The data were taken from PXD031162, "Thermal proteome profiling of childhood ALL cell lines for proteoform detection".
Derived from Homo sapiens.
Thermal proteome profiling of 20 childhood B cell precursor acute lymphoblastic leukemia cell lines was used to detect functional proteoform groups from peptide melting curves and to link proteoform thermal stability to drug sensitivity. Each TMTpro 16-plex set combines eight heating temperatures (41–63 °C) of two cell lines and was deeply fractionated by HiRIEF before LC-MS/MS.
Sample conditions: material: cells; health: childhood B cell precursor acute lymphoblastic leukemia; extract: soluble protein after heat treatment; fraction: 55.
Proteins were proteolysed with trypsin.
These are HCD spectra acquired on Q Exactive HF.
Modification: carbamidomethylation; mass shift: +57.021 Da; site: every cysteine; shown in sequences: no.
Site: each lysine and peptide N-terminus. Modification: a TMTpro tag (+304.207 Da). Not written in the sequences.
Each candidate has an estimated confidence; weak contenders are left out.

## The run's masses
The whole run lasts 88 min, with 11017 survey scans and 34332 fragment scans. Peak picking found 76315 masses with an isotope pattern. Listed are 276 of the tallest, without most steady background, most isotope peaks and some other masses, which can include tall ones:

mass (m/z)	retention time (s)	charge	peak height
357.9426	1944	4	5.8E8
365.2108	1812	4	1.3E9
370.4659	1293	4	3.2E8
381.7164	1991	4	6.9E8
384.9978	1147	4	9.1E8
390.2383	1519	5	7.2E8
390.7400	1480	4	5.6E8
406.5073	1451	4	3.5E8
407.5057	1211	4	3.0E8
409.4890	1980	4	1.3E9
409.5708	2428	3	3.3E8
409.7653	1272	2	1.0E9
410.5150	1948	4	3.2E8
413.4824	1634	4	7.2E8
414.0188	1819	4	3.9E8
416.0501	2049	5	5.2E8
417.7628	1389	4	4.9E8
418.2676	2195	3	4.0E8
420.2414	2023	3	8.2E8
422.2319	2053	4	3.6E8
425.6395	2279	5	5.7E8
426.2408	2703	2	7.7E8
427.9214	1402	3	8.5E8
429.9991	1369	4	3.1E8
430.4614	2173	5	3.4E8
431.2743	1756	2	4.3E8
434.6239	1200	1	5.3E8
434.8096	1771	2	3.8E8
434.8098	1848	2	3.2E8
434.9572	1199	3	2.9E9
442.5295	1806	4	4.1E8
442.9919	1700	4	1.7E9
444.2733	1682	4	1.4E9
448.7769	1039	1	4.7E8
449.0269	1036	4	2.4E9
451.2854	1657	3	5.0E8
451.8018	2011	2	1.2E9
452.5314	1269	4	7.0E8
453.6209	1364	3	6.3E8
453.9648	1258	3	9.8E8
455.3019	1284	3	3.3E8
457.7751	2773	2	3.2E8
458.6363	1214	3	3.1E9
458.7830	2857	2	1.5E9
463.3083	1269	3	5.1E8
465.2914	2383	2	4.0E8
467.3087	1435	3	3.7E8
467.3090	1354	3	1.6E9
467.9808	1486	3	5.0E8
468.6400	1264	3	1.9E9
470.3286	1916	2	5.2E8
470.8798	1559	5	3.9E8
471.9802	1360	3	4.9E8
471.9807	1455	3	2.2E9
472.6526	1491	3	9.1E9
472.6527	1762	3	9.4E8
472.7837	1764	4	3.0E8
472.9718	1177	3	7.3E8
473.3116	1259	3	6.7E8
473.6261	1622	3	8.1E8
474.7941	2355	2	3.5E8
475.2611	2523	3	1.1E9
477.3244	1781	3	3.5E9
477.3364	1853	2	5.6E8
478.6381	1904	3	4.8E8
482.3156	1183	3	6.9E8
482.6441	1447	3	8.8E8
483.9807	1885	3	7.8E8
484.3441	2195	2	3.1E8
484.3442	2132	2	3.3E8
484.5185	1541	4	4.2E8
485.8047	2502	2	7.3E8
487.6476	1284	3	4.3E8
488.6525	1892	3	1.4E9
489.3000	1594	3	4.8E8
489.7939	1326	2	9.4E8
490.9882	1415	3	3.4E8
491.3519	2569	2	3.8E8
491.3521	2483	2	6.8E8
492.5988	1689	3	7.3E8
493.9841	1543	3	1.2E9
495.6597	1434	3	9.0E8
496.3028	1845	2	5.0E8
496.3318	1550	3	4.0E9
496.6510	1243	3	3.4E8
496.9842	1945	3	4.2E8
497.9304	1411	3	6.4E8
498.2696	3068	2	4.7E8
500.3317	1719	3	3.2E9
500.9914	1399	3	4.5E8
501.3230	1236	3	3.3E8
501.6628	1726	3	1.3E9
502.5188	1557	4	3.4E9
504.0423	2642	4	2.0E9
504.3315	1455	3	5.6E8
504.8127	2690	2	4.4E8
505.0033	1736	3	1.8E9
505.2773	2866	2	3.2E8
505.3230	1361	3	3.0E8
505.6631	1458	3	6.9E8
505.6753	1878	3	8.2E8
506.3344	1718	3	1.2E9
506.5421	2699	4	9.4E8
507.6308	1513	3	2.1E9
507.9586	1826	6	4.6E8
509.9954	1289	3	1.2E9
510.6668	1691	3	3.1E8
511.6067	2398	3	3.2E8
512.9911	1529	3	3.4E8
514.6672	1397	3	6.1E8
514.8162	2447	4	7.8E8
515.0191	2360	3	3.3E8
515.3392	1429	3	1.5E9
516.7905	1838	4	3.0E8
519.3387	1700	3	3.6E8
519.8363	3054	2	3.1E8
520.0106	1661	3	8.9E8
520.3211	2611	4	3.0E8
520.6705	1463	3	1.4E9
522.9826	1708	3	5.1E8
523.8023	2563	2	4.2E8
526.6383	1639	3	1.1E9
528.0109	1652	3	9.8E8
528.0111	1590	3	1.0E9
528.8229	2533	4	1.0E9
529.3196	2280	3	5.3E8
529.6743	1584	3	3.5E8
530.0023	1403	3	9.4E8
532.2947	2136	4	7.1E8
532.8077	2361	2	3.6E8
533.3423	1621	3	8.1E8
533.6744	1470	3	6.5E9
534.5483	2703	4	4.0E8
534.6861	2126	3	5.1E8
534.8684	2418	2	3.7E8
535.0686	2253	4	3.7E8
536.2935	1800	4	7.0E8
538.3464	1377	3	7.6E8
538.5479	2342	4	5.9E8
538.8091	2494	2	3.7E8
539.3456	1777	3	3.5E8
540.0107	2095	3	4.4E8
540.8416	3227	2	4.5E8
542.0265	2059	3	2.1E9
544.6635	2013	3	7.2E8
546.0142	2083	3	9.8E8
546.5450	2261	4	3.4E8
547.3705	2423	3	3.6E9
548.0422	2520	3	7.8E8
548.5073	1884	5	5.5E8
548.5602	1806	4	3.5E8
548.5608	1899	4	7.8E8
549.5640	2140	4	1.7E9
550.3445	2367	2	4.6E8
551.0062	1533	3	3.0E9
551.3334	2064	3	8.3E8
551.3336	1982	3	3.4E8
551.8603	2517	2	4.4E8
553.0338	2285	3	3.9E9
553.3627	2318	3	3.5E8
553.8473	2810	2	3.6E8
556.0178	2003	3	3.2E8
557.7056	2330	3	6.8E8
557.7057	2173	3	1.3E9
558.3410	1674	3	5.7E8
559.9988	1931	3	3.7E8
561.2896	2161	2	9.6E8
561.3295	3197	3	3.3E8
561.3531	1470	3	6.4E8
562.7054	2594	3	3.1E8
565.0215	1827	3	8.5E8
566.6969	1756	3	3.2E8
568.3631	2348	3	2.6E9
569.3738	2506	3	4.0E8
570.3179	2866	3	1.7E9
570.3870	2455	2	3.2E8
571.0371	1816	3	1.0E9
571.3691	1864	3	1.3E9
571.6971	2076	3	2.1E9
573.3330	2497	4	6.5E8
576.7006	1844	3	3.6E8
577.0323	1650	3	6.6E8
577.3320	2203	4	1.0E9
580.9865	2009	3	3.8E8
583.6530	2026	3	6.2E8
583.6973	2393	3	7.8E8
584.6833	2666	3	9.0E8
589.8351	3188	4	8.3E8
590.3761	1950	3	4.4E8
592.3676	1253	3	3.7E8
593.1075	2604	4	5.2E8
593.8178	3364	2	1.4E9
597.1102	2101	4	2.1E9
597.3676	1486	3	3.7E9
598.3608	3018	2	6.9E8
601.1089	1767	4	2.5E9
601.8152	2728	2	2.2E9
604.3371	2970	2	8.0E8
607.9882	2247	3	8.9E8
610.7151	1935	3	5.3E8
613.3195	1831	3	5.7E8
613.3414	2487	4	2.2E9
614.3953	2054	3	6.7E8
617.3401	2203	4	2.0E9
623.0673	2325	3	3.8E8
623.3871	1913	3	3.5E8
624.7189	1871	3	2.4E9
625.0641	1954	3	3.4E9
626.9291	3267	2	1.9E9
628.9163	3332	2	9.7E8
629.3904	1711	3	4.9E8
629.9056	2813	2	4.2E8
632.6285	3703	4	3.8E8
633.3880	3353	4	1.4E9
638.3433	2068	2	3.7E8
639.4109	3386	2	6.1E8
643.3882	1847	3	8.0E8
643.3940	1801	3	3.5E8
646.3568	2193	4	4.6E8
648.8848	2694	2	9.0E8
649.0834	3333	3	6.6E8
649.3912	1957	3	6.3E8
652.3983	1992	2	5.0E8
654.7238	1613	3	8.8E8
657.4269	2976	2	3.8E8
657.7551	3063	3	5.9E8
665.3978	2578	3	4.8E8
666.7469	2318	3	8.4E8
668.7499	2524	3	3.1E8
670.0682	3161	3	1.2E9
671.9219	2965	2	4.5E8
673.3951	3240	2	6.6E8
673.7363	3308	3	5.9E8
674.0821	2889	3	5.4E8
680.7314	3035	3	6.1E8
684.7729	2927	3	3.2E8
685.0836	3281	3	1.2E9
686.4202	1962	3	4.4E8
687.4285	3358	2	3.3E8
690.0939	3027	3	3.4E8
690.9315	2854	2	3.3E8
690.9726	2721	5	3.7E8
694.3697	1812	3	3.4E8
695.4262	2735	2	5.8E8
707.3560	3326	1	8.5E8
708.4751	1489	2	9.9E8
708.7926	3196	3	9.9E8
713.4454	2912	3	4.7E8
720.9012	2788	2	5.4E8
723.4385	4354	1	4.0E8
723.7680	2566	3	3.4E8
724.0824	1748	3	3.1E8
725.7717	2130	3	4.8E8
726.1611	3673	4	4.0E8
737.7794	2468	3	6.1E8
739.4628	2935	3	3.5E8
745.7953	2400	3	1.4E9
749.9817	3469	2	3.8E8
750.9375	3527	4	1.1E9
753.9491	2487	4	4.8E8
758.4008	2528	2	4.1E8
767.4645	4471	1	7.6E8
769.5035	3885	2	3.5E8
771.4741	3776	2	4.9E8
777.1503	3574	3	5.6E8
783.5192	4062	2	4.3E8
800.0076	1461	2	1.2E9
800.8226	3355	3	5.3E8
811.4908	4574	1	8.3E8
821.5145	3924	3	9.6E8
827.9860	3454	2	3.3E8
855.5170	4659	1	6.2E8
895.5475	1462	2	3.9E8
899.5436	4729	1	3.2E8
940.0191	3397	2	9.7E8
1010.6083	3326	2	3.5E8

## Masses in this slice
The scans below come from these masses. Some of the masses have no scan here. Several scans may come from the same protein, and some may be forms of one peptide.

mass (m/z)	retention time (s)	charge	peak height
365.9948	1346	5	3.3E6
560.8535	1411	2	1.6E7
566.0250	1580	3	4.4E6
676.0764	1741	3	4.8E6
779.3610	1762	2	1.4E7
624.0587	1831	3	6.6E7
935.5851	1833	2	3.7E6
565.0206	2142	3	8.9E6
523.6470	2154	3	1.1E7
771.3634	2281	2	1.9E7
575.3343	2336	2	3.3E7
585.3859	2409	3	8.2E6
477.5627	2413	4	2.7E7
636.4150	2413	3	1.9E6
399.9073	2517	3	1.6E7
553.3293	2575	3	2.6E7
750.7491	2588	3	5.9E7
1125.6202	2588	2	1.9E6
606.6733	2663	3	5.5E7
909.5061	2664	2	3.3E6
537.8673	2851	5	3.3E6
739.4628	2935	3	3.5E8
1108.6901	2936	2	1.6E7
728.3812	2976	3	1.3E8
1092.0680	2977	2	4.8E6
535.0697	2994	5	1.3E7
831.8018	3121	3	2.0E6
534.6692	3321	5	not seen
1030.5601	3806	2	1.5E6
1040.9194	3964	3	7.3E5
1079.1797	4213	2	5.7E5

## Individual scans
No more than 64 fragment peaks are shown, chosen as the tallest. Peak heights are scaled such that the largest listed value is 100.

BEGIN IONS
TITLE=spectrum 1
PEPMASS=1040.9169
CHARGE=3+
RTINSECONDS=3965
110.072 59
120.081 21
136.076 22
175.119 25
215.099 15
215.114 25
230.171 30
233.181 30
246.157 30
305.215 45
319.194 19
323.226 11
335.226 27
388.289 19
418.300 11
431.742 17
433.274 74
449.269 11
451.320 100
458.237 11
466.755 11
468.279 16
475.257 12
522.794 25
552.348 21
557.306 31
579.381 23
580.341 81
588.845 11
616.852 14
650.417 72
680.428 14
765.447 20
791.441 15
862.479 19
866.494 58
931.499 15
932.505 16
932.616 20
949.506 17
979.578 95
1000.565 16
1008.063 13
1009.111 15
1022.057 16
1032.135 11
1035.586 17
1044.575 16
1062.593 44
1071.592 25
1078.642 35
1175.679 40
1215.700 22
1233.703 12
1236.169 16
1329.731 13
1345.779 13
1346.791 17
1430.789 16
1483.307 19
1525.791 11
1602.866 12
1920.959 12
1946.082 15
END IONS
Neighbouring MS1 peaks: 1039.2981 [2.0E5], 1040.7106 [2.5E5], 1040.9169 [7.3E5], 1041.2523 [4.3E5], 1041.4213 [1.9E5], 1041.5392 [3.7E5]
Ranked matches: {"QFPNASLIGLTATATNHVLTDAQK as its M+1 isotope": "35%", "QFPNASLIGLTATATN[Deamidated]HVLTDAQK": "20%", "something unlisted": "45%"}
Deamidation and a 13C precursor both add about 1 Da.
Source protein: ATP-dependent DNA helicase Q1 (RECQL, P46063), if the peptide is right
Matched peaks (top candidate): 451.320 (y1), 979.578 (y6), 580.341 (b2), 433.274 (b1), 650.417 (y3), 110.072 (imm(H)), 866.494 (y5), 305.215 (intact tag), 1062.593 (b7), 1175.679 (b8), 1078.642 (y7), 579.381 (y2), 1215.700 (y8), 552.348 (a2), 120.081 (imm(F)), 765.447 (y4), 862.479 (b5), 1346.791 (b10 isotope), 949.506 (b6), 932.505 (b6-H2O isotope), 1430.789 (y10), 1044.575 (b7-H2O), 931.499 (b6-H2O), 791.441 (b4), 1329.731 (y9), 1345.779 (b10), 1602.866 (y12)

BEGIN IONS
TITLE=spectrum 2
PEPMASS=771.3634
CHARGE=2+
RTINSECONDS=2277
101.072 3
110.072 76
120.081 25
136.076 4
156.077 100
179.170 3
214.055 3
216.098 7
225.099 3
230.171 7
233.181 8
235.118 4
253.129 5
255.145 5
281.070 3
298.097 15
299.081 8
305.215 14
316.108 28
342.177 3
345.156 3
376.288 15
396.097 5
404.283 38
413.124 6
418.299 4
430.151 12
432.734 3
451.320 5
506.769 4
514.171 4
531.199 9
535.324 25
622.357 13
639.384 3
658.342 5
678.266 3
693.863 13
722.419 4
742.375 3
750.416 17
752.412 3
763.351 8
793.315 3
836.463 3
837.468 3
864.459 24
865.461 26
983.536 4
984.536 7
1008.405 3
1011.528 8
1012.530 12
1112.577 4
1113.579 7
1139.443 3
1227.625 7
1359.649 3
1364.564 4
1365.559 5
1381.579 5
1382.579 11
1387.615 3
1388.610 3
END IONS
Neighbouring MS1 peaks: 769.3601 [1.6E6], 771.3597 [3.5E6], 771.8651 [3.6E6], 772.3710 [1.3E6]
Ranked matches: {"VMSQNFTNCH": "99%"}
Source protein: Ras GTPase-activating protein-binding protein 1 (G3BP1, Q13283)
Matched peaks: 156.077 (y1), 110.072 (imm(H)), 404.283 (b1), 316.108 (y2), 865.461 (b5 isotope), 535.324 (b2), 120.081 (imm(F)), 864.459 (b5), 750.416 (b4), 298.097 (y2-H2O), 376.288 (a1), 305.215 (intact tag), 622.357 (b3), 430.151 (y3), 531.199 (y4), 1011.528 (b6), 216.098 (SQ internal), 413.124 (y3-NH3), 983.536 (a6), 722.419 (a4), 1112.577 (b7), 514.171 (y4-NH3), 101.072 (imm(Q)), 837.468 (a5 isotope), 836.463 (a5), 678.266 (y5)

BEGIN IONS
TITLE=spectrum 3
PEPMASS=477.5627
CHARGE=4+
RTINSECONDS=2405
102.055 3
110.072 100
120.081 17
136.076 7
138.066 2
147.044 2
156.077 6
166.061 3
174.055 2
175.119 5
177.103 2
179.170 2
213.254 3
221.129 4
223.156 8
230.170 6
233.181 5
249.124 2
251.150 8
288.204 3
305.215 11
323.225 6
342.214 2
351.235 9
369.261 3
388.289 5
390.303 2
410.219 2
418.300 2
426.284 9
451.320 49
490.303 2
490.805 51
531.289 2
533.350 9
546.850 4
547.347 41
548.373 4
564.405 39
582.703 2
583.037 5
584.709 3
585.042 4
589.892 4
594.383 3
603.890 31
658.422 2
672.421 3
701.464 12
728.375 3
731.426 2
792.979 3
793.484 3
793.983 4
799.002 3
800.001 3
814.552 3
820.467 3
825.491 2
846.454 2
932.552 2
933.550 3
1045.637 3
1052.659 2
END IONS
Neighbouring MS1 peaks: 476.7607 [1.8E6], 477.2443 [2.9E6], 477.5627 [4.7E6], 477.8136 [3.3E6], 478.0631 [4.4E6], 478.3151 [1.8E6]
Ranked matches: {"KNEILHLK": "99%"}
Source protein: Integrator complex assembly factor WDR73 (WDR73, Q6P4I2)
Matched peaks: 110.072 (imm(H)), 490.805 (b3++), 451.320 (y1), 547.347 (b4++), 564.405 (y2), 603.890 (b5++), 701.464 (y3), 305.215 (intact tag), 426.284 (b2++), 351.235 (y3++), 251.150 (LH internal), 223.156 (LH-CO internal), 672.421 (b6++), 814.552 (y4), 369.261 (b1++), 102.055 (imm(E))

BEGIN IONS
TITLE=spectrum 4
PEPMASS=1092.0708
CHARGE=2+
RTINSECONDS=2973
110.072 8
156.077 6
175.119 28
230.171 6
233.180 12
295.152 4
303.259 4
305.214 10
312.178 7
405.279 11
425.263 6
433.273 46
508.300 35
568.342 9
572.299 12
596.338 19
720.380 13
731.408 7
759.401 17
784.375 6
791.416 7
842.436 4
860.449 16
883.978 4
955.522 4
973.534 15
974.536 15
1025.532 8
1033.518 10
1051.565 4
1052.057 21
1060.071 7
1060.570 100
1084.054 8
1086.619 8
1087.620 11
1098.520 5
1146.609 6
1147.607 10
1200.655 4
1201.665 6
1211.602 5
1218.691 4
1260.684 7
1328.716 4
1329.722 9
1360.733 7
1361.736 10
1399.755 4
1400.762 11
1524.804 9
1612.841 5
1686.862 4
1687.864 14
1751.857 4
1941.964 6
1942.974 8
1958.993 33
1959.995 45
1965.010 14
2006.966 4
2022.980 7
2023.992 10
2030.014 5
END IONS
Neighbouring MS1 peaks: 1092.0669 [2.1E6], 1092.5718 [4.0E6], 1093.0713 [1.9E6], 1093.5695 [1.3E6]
Ranked matches: {"QYYTLLNQAPDM[Oxidation]LHR": "99%"}
Source protein: Ras GTPase-activating protein-binding protein 1 (G3BP1, Q13283)
Matched peaks: 433.273 (b1), 508.300 (y4-CH4SO), 175.119 (y1), 596.338 (b2), 759.401 (b3), 860.449 (b4), 974.536 (b5 isotope), 973.534 (b5), 720.380 (y6-CH4SO), 572.299 (y4), 405.279 (a1), 1087.620 (b6 isotope), 1361.736 (y12-CH4SO isotope), 305.214 (intact tag), 1033.518 (y9-CH4SO), 568.342 (a2), 1086.619 (b6), 110.072 (imm(H)), 731.408 (a3), 1360.733 (y12-CH4SO), 1060.071 (parent-CH4SO++), 791.416 (y7-CH4SO), 312.178 (y2), 1146.609 (y10-CH4SO), 784.375 (y6), 425.263 (y3), 1328.716 (b8), 955.522 (b5-H2O), 1399.755 (b9), 295.152 (y2-NH3), 1200.655 (b7), 842.436 (b4-H2O), 1686.862 (y14-CH4SO)

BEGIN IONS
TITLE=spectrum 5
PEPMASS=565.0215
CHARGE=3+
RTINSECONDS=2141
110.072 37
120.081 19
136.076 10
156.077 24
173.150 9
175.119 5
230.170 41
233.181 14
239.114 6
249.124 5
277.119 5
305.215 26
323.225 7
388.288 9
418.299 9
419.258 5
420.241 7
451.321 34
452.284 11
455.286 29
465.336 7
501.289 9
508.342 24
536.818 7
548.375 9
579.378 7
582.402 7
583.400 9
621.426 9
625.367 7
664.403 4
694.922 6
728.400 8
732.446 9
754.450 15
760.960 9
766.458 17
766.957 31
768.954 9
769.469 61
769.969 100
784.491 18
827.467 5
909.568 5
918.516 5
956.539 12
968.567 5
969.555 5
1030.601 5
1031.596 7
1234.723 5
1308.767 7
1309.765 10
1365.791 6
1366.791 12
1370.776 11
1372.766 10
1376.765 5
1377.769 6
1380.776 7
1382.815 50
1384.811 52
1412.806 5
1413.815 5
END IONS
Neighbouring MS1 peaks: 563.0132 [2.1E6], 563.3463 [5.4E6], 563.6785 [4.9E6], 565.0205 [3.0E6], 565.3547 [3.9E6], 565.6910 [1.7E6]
Ranked matches: {"KGDYLGK": "99%"}
Source protein: CTP synthase 1 (CTPS1, P17812)
Matched peaks: 451.321 (y1), 455.286 (b3++), 305.215 (intact tag), 508.342 (y2), 784.491 (y4), 956.539 (y6), 136.076 (imm(Y)), 621.426 (y3), 536.818 (b4++), 909.568 (b3)

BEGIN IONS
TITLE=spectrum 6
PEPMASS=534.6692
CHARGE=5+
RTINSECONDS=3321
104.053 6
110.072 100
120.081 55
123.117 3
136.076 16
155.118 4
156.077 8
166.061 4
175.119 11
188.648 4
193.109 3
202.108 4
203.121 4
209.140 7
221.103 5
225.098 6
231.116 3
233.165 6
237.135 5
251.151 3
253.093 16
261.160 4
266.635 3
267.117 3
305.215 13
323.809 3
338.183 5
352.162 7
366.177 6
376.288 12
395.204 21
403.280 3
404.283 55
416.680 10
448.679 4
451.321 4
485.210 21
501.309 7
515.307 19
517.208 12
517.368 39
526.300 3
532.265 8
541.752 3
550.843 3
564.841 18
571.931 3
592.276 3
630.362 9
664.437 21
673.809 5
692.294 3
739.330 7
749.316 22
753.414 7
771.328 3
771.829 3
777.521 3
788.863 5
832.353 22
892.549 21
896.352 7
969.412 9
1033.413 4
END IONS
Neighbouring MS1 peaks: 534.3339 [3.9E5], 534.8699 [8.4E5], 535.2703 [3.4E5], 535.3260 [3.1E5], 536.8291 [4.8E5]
Ranked matches: {"VLFLDHVMYTIHM[Oxidation]GCHGYR": "99%"}
Source protein: Zinc finger protein Helios (IKZF2, Q9UKS7)
Matched peaks: 110.072 (imm(H)), 120.081 (imm(F)), 404.283 (b1), 517.368 (b2), 749.316 (y6), 832.353 (y7-CH4SO), 395.204 (y3), 664.437 (b3), 485.210 (y8-CH4SO++), 892.549 (b5), 515.307 (b6++), 564.841 (b7++), 136.076 (imm(Y)), 253.093 (DH internal), 305.215 (intact tag), 517.208 (y8++), 376.288 (a1), 175.119 (y1), 416.680 (y7-CH4SO++), 969.412 (y8-CH4SO), 630.362 (b8++), 532.265 (y4), 739.330 (y12-CH4SO++), 896.352 (y7), 209.140 (HV-CO internal), 352.162 (DHV internal), 753.414 (b10-H2O++), 104.053 (imm(M)), 233.165 (LF-CO internal), 366.177 (LDH internal), 225.098 (DH-CO internal), 338.183 (y2), 237.135 (HV internal), 448.679 (y7++), 203.121 (VM-CO internal), 1033.413 (y8), 261.160 (LF internal), 266.635 (y4++), 771.829 (y12++ isotope), 692.294 (y5), 251.151 (IH internal), 777.521 (b4), 771.328 (y12++), 231.116 (VM internal)

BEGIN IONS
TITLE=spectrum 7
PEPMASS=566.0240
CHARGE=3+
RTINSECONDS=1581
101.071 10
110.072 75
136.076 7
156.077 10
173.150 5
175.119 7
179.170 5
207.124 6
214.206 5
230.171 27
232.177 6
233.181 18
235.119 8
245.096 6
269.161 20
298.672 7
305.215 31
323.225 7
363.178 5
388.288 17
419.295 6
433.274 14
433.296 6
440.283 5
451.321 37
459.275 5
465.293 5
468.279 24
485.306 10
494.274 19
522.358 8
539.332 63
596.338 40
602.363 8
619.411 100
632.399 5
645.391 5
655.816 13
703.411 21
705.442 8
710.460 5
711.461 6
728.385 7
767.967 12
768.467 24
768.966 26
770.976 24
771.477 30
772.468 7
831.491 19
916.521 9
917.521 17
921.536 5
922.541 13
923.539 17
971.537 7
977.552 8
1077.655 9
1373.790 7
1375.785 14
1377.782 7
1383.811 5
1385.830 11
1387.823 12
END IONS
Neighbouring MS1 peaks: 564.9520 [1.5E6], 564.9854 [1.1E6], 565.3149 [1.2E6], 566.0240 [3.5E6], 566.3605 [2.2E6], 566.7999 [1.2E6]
Ranked matches: {"QKPDPAK": "98%"}
Source protein: DNA topoisomerase 2-alpha (TOP2A, P11388)
Matched peaks: 619.411 (y3), 539.332 (b4++), 451.321 (y1), 305.215 (intact tag), 831.491 (y5), 433.274 (b1), 101.071 (imm(Q)), 1077.655 (b4), 522.358 (y2), 433.296 (b2++), 645.391 (KPD internal), 632.399 (y6++)

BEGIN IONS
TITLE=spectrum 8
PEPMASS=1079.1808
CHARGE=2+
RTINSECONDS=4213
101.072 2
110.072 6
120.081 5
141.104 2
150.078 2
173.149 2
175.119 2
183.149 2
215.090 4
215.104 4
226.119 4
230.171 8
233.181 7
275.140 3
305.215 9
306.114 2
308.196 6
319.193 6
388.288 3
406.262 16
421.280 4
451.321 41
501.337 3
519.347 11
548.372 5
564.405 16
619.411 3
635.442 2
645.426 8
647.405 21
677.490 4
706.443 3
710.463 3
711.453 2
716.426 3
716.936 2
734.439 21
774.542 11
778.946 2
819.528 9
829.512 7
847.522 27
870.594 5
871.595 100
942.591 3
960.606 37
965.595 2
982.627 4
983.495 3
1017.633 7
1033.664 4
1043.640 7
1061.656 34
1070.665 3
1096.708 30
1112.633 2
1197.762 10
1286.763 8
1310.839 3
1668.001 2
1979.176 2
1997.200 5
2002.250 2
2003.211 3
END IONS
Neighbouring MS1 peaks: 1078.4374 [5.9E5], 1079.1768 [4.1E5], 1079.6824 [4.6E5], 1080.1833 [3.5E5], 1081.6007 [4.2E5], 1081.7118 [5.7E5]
Ranked matches: {"TLQSLLTPQPPLLK": "99%"}
Source protein: Nuclear pore complex protein Nup205 (NUP205, Q92621)
Matched peaks: 871.595 (y5), 451.321 (y1), 960.606 (b6), 1061.656 (b7), 1096.708 (y7), 847.522 (b5), 647.405 (b3), 734.439 (b4), 406.262 (b1), 564.405 (y2), 774.542 (y4), 519.347 (b2), 1197.762 (y8), 305.215 (intact tag), 819.528 (a5), 1286.763 (b9), 1043.640 (b7-H2O), 829.512 (b5-H2O), 308.196 (PPL internal), 226.119 (PQ internal), 421.280 (PPLL internal), 677.490 (y3), 1033.664 (a7), 982.627 (y6-NH3), 619.411 (a3), 716.426 (b4-H2O), 706.443 (a4), 501.337 (b2-H2O), 942.591 (b6-H2O), 1070.665 (parent-NH3++), 1310.839 (y9), 101.072 (imm(Q))

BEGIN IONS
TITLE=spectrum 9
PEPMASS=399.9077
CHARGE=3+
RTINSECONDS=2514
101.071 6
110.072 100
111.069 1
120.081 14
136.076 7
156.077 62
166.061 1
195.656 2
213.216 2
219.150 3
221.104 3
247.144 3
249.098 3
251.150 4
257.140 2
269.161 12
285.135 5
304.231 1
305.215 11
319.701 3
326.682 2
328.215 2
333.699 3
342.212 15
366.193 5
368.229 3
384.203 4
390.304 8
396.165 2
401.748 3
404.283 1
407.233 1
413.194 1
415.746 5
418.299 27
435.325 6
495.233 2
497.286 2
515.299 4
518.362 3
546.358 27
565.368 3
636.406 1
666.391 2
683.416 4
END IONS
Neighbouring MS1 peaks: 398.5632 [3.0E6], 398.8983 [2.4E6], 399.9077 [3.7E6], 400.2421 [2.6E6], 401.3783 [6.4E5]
Ranked matches: no confident match

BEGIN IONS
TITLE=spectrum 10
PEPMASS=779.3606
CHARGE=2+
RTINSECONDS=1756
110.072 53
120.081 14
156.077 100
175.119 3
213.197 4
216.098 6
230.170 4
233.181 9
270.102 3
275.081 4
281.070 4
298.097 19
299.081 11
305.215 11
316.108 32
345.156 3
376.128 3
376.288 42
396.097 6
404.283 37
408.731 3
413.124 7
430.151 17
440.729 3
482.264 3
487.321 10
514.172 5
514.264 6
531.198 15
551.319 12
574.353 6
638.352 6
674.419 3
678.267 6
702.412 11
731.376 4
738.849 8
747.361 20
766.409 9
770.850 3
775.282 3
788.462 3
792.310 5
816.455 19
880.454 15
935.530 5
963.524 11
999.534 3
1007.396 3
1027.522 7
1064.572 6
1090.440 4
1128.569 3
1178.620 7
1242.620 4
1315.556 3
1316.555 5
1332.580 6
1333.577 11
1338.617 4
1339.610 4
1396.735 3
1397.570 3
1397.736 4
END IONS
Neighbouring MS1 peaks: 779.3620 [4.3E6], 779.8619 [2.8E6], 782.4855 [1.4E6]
Compared with scan 2, the neutral mass is about 15.99 Da heavier. The peaks in common include that scan's b1, y1, y2, y3, y4 and y5. Moved by the same mass: scan 2's b2 to 551.319, b3 to 638.352, b4 to 766.409, b5 to 880.454, b6 to 1027.522.
Ranked matches: {"VM[Oxidation]SQNFTNCH": "99%"}
Source protein: Ras GTPase-activating protein-binding protein 1 (G3BP1, Q13283)
Matched peaks: 156.077 (y1), 110.072 (imm(H)), 376.288 (a1), 404.283 (b1), 316.108 (y2), 747.361 (parent-CH4SO++), 816.455 (b5-CH4SO), 298.097 (y2-H2O), 430.151 (y3), 531.198 (y4), 880.454 (b5), 120.081 (imm(F)), 551.319 (b2), 702.412 (b4-CH4SO), 305.215 (intact tag), 963.524 (b6-CH4SO), 487.321 (b2-CH4SO), 766.409 (b4), 1027.522 (b6), 413.124 (y3-NH3), 1178.620 (b8-CH4SO), 1064.572 (b7-CH4SO), 216.098 (SQ internal), 678.267 (y5), 638.352 (b3), 574.353 (b3-CH4SO), 514.172 (y4-NH3), 792.310 (y6), 1090.440 (y9-CH4SO), 1242.620 (b8), 275.081 (NC internal), 775.282 (y6-NH3), 376.128 (TNC internal), 770.850 (parent-NH3++), 1128.569 (b7), 1007.396 (y8)

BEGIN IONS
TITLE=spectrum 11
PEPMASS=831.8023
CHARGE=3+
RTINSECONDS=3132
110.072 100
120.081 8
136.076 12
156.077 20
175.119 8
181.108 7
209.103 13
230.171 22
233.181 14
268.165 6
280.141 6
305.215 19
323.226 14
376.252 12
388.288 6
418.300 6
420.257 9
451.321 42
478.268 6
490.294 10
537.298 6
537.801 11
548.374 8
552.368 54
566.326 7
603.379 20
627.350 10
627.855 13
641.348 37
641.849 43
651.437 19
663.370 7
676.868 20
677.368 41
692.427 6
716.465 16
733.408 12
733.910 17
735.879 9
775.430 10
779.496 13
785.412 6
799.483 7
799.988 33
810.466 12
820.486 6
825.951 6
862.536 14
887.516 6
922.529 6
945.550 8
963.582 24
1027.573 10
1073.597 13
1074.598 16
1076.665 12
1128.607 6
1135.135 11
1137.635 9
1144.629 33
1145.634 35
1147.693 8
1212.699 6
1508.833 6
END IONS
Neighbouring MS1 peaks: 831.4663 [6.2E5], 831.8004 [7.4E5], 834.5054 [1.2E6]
Ranked matches: {"ANLLNNEAHAITM[Oxidation]QVTK as its M+1 isotope": "99%"}
Source protein: ATP-dependent DNA helicase Q1 (RECQL, P46063)
Matched peaks: 110.072 (imm(H)), 552.368 (y2), 641.849 (b9++ isotope), 451.321 (y1), 677.368 (b10++ isotope), 641.348 (b9++), 1145.634 (b8 isotope), 1144.629 (b8), 963.582 (y6-CH4SO), 603.379 (b3), 676.868 (b10++), 651.437 (y3), 305.215 (intact tag), 733.910 (b11++ isotope), 716.465 (b4), 1074.598 (b7 isotope), 862.536 (y5-CH4SO), 779.496 (y4), 209.103 (AH internal), 1073.597 (b7), 376.252 (b1), 733.408 (b11++), 1076.665 (y7-CH4SO), 490.294 (b2), 1027.573 (y6), 181.108 (AH-CO internal), 280.141 (AHA internal)

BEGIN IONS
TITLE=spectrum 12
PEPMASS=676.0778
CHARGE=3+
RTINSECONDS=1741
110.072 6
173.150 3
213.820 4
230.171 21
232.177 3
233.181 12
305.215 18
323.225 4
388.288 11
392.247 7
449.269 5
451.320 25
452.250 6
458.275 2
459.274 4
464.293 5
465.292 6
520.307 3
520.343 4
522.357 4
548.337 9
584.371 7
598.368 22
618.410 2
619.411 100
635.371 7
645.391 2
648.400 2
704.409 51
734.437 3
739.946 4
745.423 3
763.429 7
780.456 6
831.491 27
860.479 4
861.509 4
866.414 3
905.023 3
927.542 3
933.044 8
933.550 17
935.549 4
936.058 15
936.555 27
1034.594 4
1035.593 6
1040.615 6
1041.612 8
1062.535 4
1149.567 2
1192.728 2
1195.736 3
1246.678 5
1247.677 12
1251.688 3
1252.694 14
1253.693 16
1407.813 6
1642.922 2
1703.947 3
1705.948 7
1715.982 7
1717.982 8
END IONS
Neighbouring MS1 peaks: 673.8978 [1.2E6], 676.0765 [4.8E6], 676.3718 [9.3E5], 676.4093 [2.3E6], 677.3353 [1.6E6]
Against scan 7, this peptide measures about 330.16 Da heavier. Shared peaks include that scan's y1, y2, y3 and y5. Moved by the same mass, divided by the ion's charge: that scan's b1 to 763.429 (b5 here), b2++ to 598.368 (b6++ here), b4 to 1407.813 (b8 here), b4++ to 704.409 (b8++ here).
Ranked matches: {"SGVSQKPDPAK": "99%"}
Source protein: DNA topoisomerase 2-alpha (TOP2A, P11388)
Matched peaks: 619.411 (y3), 704.409 (b8++), 831.491 (y5), 451.320 (y1), 598.368 (b6++), 305.215 (intact tag), 548.337 (b3), 635.371 (b4), 763.429 (b5), 392.247 (b1), 1407.813 (b8), 449.269 (b2), 739.946 (y8++), 522.357 (y2), 520.343 (a3), 734.437 (y4), 1195.736 (b6), 745.423 (b5-H2O), 645.391 (KPD internal), 648.400 (SQK internal)

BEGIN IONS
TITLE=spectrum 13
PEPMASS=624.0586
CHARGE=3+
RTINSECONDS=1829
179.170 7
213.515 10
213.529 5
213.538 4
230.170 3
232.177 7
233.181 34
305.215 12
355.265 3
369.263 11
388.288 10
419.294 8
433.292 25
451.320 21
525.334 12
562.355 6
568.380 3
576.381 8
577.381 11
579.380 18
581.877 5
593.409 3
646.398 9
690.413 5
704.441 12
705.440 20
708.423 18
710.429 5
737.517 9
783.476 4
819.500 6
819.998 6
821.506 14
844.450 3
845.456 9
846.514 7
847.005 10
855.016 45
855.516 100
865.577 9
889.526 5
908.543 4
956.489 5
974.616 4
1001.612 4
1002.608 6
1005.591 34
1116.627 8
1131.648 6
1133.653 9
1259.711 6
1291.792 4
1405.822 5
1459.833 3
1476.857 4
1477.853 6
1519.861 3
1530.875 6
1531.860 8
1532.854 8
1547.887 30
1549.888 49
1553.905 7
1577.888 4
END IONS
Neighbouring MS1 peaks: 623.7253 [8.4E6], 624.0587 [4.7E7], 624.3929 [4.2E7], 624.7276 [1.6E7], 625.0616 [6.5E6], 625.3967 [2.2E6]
Ranked matches: {"KQPSLEQK": "99%"}
Source protein: Apoptotic chromatin condensation inducer in the nucleus (ACIN1, Q9UKV3)
Matched peaks: 1005.591 (y6), 433.292 (b2++), 451.320 (y1), 708.423 (y3), 579.380 (y2), 821.506 (y4), 305.215 (intact tag), 525.334 (b4++), 369.263 (b1++), 737.517 (b1), 865.577 (b2), 646.398 (b6++), 1133.653 (y7), 1116.627 (y7-NH3), 562.355 (y2-NH3), 710.429 (b7++), 581.877 (b5++), 690.413 (y3-H2O), 908.543 (y5), 1291.792 (b6)

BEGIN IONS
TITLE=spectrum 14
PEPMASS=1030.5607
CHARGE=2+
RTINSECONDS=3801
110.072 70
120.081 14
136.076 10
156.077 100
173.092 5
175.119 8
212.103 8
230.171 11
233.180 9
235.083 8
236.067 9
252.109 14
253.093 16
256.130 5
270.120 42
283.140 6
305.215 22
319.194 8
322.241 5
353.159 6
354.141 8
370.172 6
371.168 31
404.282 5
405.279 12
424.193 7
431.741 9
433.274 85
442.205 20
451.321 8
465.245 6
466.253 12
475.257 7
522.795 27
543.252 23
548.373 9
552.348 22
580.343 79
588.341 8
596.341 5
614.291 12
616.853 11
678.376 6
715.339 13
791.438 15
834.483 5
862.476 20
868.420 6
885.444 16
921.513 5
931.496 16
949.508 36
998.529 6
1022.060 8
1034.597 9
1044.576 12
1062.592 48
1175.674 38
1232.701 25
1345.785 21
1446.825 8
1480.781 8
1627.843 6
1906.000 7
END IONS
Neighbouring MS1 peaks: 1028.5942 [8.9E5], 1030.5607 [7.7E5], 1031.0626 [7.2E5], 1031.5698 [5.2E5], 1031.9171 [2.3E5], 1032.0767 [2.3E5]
Ranked matches: {"QFPNASLIGLTATATNH": "99%"}
Source protein: ATP-dependent DNA helicase Q1 (RECQL, P46063)
Matched peaks: 156.077 (y1), 433.274 (b1), 580.343 (b2), 110.072 (imm(H)), 1062.592 (b7), 270.120 (y2), 1175.674 (b8), 949.508 (b6), 371.168 (y3), 1232.701 (b9), 543.252 (y5), 552.348 (a2), 305.215 (intact tag), 1345.785 (b10), 442.205 (y4), 862.476 (b5), 931.496 (b6-H2O), 885.444 (y9), 253.093 (y2-NH3), 791.438 (b4), 252.109 (y2-H2O), 120.081 (imm(F)), 715.339 (y7), 1044.576 (b7-H2O), 614.291 (y6), 405.279 (a1), 1034.597 (a7), 1446.825 (b11), 212.103 (PN internal), 354.141 (y3-NH3), 1480.781 (y15), 424.193 (y4-H2O), 370.172 (PNAS internal), 1627.843 (y16), 353.159 (y3-H2O), 998.529 (y10), 283.140 (PNA internal), 868.420 (y9-NH3), 834.483 (a5), 173.092 (TA internal), 596.341 (PNASLI internal), 921.513 (a6)

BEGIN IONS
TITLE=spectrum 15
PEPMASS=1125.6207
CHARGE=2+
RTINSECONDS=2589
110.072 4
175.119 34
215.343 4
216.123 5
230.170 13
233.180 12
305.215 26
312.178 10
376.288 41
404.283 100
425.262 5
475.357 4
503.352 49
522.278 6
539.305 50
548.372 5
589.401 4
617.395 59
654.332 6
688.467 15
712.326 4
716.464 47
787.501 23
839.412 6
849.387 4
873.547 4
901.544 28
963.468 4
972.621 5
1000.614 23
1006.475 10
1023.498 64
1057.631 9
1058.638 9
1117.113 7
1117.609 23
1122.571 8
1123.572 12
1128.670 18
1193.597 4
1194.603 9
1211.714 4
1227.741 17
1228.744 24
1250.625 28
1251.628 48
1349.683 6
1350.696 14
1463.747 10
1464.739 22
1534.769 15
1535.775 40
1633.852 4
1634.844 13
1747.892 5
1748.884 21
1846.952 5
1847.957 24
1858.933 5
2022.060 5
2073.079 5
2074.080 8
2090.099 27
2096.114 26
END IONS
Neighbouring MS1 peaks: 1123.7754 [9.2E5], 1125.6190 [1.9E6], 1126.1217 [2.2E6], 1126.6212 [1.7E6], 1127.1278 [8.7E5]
Ranked matches: {"VVNVANVGAVPSGQDNIHR": "99%"}
Source protein: AP-3 complex subunit beta-1 (AP3B1, O00203)
Matched peaks: 404.283 (b1), 1023.498 (y9), 617.395 (b3), 539.305 (y4), 503.352 (b2), 716.464 (b4), 376.288 (a1), 175.119 (y1), 901.544 (b6), 1250.625 (y12), 305.215 (intact tag), 1228.744 (b10 isotope), 1000.614 (b7), 787.501 (b5), 1128.670 (b9), 1227.741 (b10), 688.467 (a4), 1534.769 (y15), 1006.475 (y9-NH3), 312.178 (y2), 1463.747 (y14), 1058.638 (b8 isotope), 1057.631 (b8), 1122.571 (y10), 1117.113 (parent-NH3++), 1349.683 (y13), 522.278 (y4-NH3), 839.412 (y7), 654.332 (y5), 1747.892 (y17), 425.262 (y3), 972.621 (a7), 1846.952 (y18), 1193.597 (y11), 1633.852 (y16), 110.072 (imm(H)), 589.401 (a3), 475.357 (a2), 873.547 (a6)

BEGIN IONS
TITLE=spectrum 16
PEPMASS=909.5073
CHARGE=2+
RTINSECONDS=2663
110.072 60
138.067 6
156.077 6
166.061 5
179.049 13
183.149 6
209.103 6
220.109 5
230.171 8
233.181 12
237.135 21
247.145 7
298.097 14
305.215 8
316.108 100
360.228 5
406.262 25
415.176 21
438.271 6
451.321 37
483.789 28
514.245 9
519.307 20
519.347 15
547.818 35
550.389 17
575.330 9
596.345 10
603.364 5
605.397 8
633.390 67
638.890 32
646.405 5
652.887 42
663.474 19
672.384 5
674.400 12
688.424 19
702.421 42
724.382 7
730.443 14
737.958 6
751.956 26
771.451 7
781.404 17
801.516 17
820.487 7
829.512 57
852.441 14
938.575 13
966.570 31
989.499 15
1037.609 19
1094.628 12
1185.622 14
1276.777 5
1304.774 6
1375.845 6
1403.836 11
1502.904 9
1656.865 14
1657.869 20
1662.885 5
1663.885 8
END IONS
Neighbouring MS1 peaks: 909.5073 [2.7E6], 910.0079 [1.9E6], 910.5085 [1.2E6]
Ranked matches: {"TLNPVHAGPIVVHC": "99%"}
Source protein: Receptor-type tyrosine-protein phosphatase epsilon (PTPRE, P23469)
Matched peaks: 316.108 (y2), 633.390 (b3), 110.072 (imm(H)), 829.512 (b5), 652.887 (b10++), 702.421 (b11++), 547.818 (b8++), 966.570 (b6), 751.956 (b12++), 406.262 (b1), 237.135 (VH internal), 415.176 (y3), 519.307 (b7++), 1037.609 (b7), 781.404 (y7), 801.516 (a5), 519.347 (b2), 989.499 (y9), 1185.622 (y11), 298.097 (y2-H2O), 730.443 (b4), 852.441 (y8), 179.049 (y1), 938.575 (a6), 1094.628 (b8), 1403.836 (b11), 596.345 (b9++), 514.245 (y4), 1502.904 (b12), 605.397 (a3), 305.215 (intact tag), 724.382 (y6), 820.487 (b13++), 1304.774 (b10), 209.103 (HA internal), 1375.845 (a11), 1276.777 (a10)

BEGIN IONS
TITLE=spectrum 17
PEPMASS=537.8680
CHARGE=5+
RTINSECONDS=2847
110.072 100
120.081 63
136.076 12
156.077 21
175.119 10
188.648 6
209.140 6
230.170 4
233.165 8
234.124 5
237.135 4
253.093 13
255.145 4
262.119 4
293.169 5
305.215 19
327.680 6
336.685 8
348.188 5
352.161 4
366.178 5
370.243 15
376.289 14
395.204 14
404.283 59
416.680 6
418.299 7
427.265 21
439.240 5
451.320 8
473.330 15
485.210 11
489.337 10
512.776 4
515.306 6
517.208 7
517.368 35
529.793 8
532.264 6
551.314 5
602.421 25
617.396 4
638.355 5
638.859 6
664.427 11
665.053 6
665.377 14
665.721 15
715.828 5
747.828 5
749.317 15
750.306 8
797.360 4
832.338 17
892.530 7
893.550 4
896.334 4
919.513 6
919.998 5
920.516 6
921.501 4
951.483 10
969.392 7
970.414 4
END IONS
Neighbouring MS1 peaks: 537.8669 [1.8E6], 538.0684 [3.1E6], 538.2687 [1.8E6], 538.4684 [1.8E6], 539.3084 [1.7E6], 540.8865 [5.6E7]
Compared with scan 6, this peptide measures about 15.99 Da heavier. Recurring here: scan 6's b2, b3, b6++, y1, y3, y4, y6 and y8++. Moved by the same mass, divided by the ion's charge: scan 6's b8++ to 638.355.
Ranked matches: {"VLFLDHVM[Oxidation]YTIHM[Oxidation]GCHGYR": "99%"}
Source protein: Zinc finger protein Helios (IKZF2, Q9UKS7)
Matched peaks: 110.072 (imm(H)), 120.081 (imm(F)), 404.283 (b1), 517.368 (b2), 305.215 (intact tag), 749.317 (y6), 376.289 (a1), 395.204 (y3), 253.093 (DH internal), 136.076 (imm(Y)), 485.210 (y8-CH4SO++), 664.427 (b3), 175.119 (y1), 517.208 (y8++), 209.140 (HV-CO internal), 515.306 (b6++), 532.264 (y4), 638.859 (b8++ isotope), 638.355 (b8++), 366.178 (LDH internal), 352.161 (DHV internal), 237.135 (HV internal)

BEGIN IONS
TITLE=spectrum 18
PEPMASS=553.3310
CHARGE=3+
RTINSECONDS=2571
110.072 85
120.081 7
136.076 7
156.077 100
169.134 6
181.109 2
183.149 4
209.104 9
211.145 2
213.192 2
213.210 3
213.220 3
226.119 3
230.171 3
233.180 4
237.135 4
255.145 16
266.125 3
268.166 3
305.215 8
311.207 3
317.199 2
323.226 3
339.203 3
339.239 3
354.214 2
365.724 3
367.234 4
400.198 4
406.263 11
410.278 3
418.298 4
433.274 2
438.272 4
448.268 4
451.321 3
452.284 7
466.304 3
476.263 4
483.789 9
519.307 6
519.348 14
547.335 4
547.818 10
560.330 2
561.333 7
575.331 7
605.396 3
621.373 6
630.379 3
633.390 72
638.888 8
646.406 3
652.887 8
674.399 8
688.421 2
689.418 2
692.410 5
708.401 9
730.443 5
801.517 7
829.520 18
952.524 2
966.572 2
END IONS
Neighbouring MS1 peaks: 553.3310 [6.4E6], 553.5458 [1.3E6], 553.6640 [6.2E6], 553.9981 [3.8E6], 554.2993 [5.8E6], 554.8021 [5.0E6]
Against scan 16, the neutral mass is about 160.03 Da lighter. Shared peaks include scan 16's b1, b2, b3, b4, b6, b7++, b8++ and b10++. Moved by the same mass: that scan's y2 to 156.077 (y1 here), y3 to 255.145 (y2 here), y4 to 354.214 (y3 here), y7 to 621.373 (y6 here), y8 to 692.410 (y7 here).
Ranked matches: {"TLNPVHAGPIVVH": "99%"}
Source protein: Receptor-type tyrosine-protein phosphatase epsilon (PTPRE, P23469)
Matched peaks: 156.077 (y1), 110.072 (imm(H)), 633.390 (b3), 255.145 (y2), 519.348 (b2), 406.263 (b1), 547.818 (b8++), 483.789 (b6++), 209.104 (HA internal), 305.215 (intact tag), 652.887 (b10++), 519.307 (b7++), 621.373 (y6), 692.410 (y7), 730.443 (b4), 183.149 (PI-CO internal), 237.135 (y2-H2O), 367.234 (GPIV internal), 266.125 (HAG internal), 605.396 (a3), 339.203 (AGPI internal), 268.166 (GPI internal), 226.119 (AGP internal), 354.214 (y3), 966.572 (b6), 211.145 (PI internal), 181.109 (HA-CO internal)

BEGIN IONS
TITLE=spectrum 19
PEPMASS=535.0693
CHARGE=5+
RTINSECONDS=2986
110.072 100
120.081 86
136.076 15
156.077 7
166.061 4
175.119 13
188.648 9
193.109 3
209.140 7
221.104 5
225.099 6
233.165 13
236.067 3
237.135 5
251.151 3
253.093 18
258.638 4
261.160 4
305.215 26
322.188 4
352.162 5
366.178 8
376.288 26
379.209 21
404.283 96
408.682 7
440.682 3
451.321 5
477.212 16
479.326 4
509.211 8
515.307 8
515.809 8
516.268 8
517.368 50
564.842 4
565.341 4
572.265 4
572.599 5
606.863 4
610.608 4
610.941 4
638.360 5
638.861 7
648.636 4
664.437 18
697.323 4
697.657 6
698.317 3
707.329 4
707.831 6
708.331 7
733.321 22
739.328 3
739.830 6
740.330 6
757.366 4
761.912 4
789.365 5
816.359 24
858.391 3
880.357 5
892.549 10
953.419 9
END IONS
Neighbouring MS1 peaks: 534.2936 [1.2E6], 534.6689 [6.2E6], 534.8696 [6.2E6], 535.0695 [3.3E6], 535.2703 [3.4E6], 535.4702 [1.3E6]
Ranked matches: {"VLFLDHVM[Oxidation]YTIHMGCHGYR as its M+2 isotope": "99%"}
Source protein: Zinc finger protein Helios (IKZF2, Q9UKS7)
Matched peaks: 110.072 (imm(H)), 404.283 (b1), 120.081 (imm(F)), 517.368 (b2), 376.288 (a1), 305.215 (intact tag), 664.437 (b3), 253.093 (DH internal), 136.076 (imm(Y)), 233.165 (LF-CO internal), 175.119 (y1), 892.549 (b5), 366.178 (LDH internal), 515.809 (b6++ isotope), 509.211 (y8++), 515.307 (b6++), 209.140 (HV-CO internal), 638.861 (b8++ isotope), 225.099 (DH-CO internal), 880.357 (y7), 352.162 (DHV internal), 237.135 (HV internal), 638.360 (b8++), 565.341 (b7++ isotope), 564.842 (b7++), 261.160 (LF internal), 440.682 (y7++), 251.151 (IH internal)

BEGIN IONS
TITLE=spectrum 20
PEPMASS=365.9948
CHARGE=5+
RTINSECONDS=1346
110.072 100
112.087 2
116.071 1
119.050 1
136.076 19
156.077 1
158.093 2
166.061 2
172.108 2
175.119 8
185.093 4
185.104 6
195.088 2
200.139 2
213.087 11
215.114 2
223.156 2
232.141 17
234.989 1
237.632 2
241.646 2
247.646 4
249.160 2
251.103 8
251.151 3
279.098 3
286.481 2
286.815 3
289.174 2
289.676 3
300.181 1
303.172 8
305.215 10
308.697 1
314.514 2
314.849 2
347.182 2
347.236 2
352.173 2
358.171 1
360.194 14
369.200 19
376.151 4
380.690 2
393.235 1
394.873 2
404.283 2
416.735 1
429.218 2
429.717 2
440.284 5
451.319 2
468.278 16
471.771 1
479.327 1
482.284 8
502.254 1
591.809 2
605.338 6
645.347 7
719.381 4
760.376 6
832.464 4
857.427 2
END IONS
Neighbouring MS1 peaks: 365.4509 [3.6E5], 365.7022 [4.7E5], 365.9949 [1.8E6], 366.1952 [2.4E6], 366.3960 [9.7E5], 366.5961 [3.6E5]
Ranked matches: {"YHNLHPDYIHGR": "99%"}
Source protein: DNA excision repair protein ERCC-1 (ERCC1, P07992)
Matched peaks: 110.072 (imm(H)), 369.200 (y3), 136.076 (imm(Y)), 232.141 (y2), 468.278 (b1), 360.194 (b3++), 213.087 (PD internal), 305.215 (intact tag), 303.172 (b2++), 482.284 (y4), 175.119 (y1), 251.103 (DY-CO internal), 645.347 (y5), 185.104 (y3++), 760.376 (y6), 605.338 (b2), 440.284 (a1), 719.381 (b3), 185.093 (PD-CO internal), 376.151 (PDY internal), 832.464 (b4), 251.151 (LH internal), 279.098 (DY internal), 380.690 (y6++), 286.481 (y7+++), 158.093 (y1-NH3), 241.646 (y4++), 352.173 (y3-NH3), 195.088 (HG internal), 215.114 (y2-NH3), 429.218 (y7++), 857.427 (y7), 223.156 (LH-CO internal), 112.087 (imm(R-NH3)), 502.254 (HNLH internal), 416.735 (b4++)

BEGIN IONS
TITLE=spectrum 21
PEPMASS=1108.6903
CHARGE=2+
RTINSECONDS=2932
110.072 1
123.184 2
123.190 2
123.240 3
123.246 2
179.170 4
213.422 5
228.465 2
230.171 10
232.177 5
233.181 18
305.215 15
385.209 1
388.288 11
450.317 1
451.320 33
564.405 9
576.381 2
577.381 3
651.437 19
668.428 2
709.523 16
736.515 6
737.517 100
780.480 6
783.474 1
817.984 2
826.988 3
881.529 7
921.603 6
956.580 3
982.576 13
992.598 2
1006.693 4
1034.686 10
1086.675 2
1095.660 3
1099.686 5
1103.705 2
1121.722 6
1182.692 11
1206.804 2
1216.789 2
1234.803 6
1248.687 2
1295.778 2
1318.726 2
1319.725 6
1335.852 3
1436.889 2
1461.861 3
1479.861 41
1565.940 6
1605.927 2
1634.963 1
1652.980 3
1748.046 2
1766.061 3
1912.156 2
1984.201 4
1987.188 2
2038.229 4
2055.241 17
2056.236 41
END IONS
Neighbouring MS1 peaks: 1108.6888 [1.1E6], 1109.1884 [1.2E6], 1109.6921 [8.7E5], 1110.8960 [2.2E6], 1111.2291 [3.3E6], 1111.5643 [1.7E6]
Ranked matches: {"KPSISITTESLK": "99%"}
Source protein: Apoptotic chromatin condensation inducer in the nucleus (ACIN1, Q9UKV3)
Matched peaks: 737.517 (b1), 1479.861 (y11), 451.320 (y1), 651.437 (y3), 709.523 (a1), 305.215 (intact tag), 982.576 (y6), 1182.692 (y8), 1034.686 (b4), 564.405 (y2), 881.529 (y5), 780.480 (y4), 1565.940 (b9), 1121.722 (b5), 921.603 (b3), 1234.803 (b6), 1099.686 (parent-H2O++), 1006.693 (a4), 1766.061 (b11), 1335.852 (b7), 1095.660 (y7), 1461.861 (y11-H2O), 1652.980 (b10), 826.988 (b10++), 1748.046 (b11-H2O), 817.984 (b10-H2O++), 1295.778 (y9), 1216.789 (b6-H2O), 1103.705 (b5-H2O), 1436.889 (b8), 668.428 (b7++), 1206.804 (a6), 783.474 (b9++), 1634.963 (b10-H2O), 385.209 (PSIS internal)

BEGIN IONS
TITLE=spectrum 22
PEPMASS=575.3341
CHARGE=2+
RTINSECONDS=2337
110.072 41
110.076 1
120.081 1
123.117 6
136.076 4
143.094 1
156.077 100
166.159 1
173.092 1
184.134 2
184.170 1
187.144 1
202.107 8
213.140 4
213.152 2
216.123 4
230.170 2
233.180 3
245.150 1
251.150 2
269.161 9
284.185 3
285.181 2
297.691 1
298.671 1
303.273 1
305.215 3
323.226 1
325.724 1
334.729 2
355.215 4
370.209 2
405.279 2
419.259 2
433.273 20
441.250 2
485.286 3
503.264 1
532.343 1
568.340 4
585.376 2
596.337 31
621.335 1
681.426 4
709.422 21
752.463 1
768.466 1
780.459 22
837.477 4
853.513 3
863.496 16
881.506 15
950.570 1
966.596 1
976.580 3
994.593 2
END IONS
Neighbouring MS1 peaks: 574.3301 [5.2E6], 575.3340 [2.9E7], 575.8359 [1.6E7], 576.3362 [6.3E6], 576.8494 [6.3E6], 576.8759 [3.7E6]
Ranked matches: {"QYIATIH": "99%"}
Source protein: Nuclear pore complex protein Nup205 (NUP205, Q92621)
Matched peaks: 156.077 (y1), 110.072 (imm(H)), 596.337 (b2), 780.459 (b4), 709.422 (b3), 433.273 (b1), 863.496 (b5-H2O), 881.506 (b5), 269.161 (y2), 136.076 (imm(Y)), 568.340 (a2), 681.426 (a3), 976.580 (b6-H2O), 305.215 (intact tag), 853.513 (a5), 370.209 (y3), 251.150 (y2-H2O), 441.250 (y4), 405.279 (a1), 994.593 (b6), 173.092 (AT internal), 752.463 (a4), 966.596 (a6)

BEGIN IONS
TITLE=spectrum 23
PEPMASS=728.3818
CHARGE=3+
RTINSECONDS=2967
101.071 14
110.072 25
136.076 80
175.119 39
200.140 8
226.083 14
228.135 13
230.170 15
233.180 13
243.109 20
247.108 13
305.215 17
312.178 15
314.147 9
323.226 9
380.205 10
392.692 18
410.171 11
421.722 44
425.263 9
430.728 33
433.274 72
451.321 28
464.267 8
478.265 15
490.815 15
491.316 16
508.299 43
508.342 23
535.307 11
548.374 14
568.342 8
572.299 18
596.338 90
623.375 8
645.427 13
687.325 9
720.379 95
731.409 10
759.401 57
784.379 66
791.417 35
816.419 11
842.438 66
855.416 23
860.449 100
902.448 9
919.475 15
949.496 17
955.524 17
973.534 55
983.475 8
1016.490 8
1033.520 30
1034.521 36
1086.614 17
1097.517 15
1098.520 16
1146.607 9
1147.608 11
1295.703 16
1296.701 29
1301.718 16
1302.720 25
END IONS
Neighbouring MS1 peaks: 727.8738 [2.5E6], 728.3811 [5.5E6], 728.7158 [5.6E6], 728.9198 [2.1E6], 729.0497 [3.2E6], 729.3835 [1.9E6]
Same neutral mass as scan 4, at another charge and at about the same time. Recurring here: scan 4's b4, b5, b6, y1, y2, y3, y4 and y6.
Ranked matches: {"QYYTLLNQAPDM[Oxidation]LHR": "99%"}
Source protein: Ras GTPase-activating protein-binding protein 1 (G3BP1, Q13283)
Matched peaks: 860.449 (b4), 720.379 (y6-CH4SO), 596.338 (b2), 136.076 (imm(Y)), 433.274 (b1), 784.379 (y6), 842.438 (b4-H2O), 759.401 (b3), 973.534 (b5), 508.299 (y4-CH4SO), 175.119 (y1), 1034.521 (y9-CH4SO isotope), 791.417 (y7-CH4SO), 1033.520 (y9-CH4SO), 110.072 (imm(H)), 855.416 (y7), 243.109 (NQ internal), 572.299 (y4), 392.692 (y6++), 305.215 (intact tag), 1086.614 (b6), 955.524 (b5-H2O), 1098.520 (y9 isotope), 312.178 (y2), 919.475 (y8-CH4SO), 1097.517 (y9), 101.071 (imm(Q)), 228.135 (LN internal), 1147.608 (y10-CH4SO isotope), 731.409 (a3), 425.263 (y3), 1146.607 (y10-CH4SO), 314.147 (NQA internal), 687.325 (y5), 568.342 (a2), 200.140 (LN-CO internal), 983.475 (y8)

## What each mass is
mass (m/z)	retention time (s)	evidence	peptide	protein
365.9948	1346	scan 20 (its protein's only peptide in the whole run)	YHNLHPDYIHGR	ERCC1 (rests on one peptide)
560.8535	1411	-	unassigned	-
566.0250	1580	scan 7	QKPDPAK	TOP2A
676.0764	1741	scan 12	SGVSQKPDPAK	TOP2A
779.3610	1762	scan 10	VM[Oxidation]SQNFTNCH	G3BP1
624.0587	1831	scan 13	KQPSLEQK	ACIN1
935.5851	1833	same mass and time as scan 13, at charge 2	KQPSLEQK	ACIN1
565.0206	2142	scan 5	KGDYLGK	CTPS1
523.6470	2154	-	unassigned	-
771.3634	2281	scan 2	VMSQNFTNCH	G3BP1
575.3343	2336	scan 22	QYIATIH	NUP205
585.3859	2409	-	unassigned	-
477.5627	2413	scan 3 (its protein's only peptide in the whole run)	KNEILHLK	WDR73 (rests on one peptide)
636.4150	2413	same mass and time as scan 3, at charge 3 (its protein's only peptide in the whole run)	KNEILHLK	WDR73 (rests on one peptide)
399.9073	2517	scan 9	unassigned	-
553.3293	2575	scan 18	TLNPVHAGPIVVH	PTPRE
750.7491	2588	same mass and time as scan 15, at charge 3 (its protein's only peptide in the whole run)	VVNVANVGAVPSGQDNIHR	AP3B1 (rests on one peptide)
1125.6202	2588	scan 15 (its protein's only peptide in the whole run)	VVNVANVGAVPSGQDNIHR	AP3B1 (rests on one peptide)
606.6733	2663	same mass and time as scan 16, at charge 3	TLNPVHAGPIVVHC	PTPRE
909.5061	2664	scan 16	TLNPVHAGPIVVHC	PTPRE
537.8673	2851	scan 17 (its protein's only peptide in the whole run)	VLFLDHVM[Oxidation]YTIHM[Oxidation]GCHGYR	IKZF2 (rests on one peptide)
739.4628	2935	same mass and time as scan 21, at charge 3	KPSISITTESLK	ACIN1
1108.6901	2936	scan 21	KPSISITTESLK	ACIN1
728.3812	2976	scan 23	QYYTLLNQAPDM[Oxidation]LHR	G3BP1
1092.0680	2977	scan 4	QYYTLLNQAPDM[Oxidation]LHR	G3BP1
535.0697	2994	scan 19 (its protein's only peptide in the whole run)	VLFLDHVM[Oxidation]YTIHMGCHGYR as its M+2 isotope	IKZF2 (rests on one peptide)
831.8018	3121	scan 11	ANLLNNEAHAITM[Oxidation]QVTK as its M+1 isotope	RECQL
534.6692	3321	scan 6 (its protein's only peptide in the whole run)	VLFLDHVMYTIHM[Oxidation]GCHGYR	IKZF2 (rests on one peptide)
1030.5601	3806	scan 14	QFPNASLIGLTATATNH	RECQL
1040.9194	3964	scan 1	QFPNASLIGLTATATNHVLTDAQK as its M+1 isotope (only a guess)	RECQL, if the peptide is right
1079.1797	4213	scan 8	TLQSLLTPQPPLLK	NUP205

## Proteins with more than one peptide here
- Scans 2, 4, 10 and 23: 2 peptides of Ras GTPase-activating protein-binding protein 1 (G3BP1, Q13283). These scans cover residues 18-32 and 65-74 of its 466 residues.
- Scans 7 and 12: 2 peptides of DNA topoisomerase 2-alpha (TOP2A, P11388). These scans cover residues 1449-1459 of its 1531 residues.
- Scans 8 and 22: 2 peptides of Nuclear pore complex protein Nup205 (NUP205, Q92621). These scans cover residues 305-311 and 1535-1548 of its 2012 residues.
- Scans 11 and 14: 2 peptides of ATP-dependent DNA helicase Q1 (RECQL, P46063). These scans cover residues 244-260 and 576-592 of its 649 residues. Scan 1 may belong here too.
- Scans 13 and 21: 2 peptides of Apoptotic chromatin condensation inducer in the nucleus (ACIN1, Q9UKV3). These scans cover residues 548-555 and 861-872 of its 1341 residues.
- Scans 16 and 18: 2 peptides of Receptor-type tyrosine-protein phosphatase epsilon (PTPRE, P23469). These scans cover residues 322-335 of its 700 residues.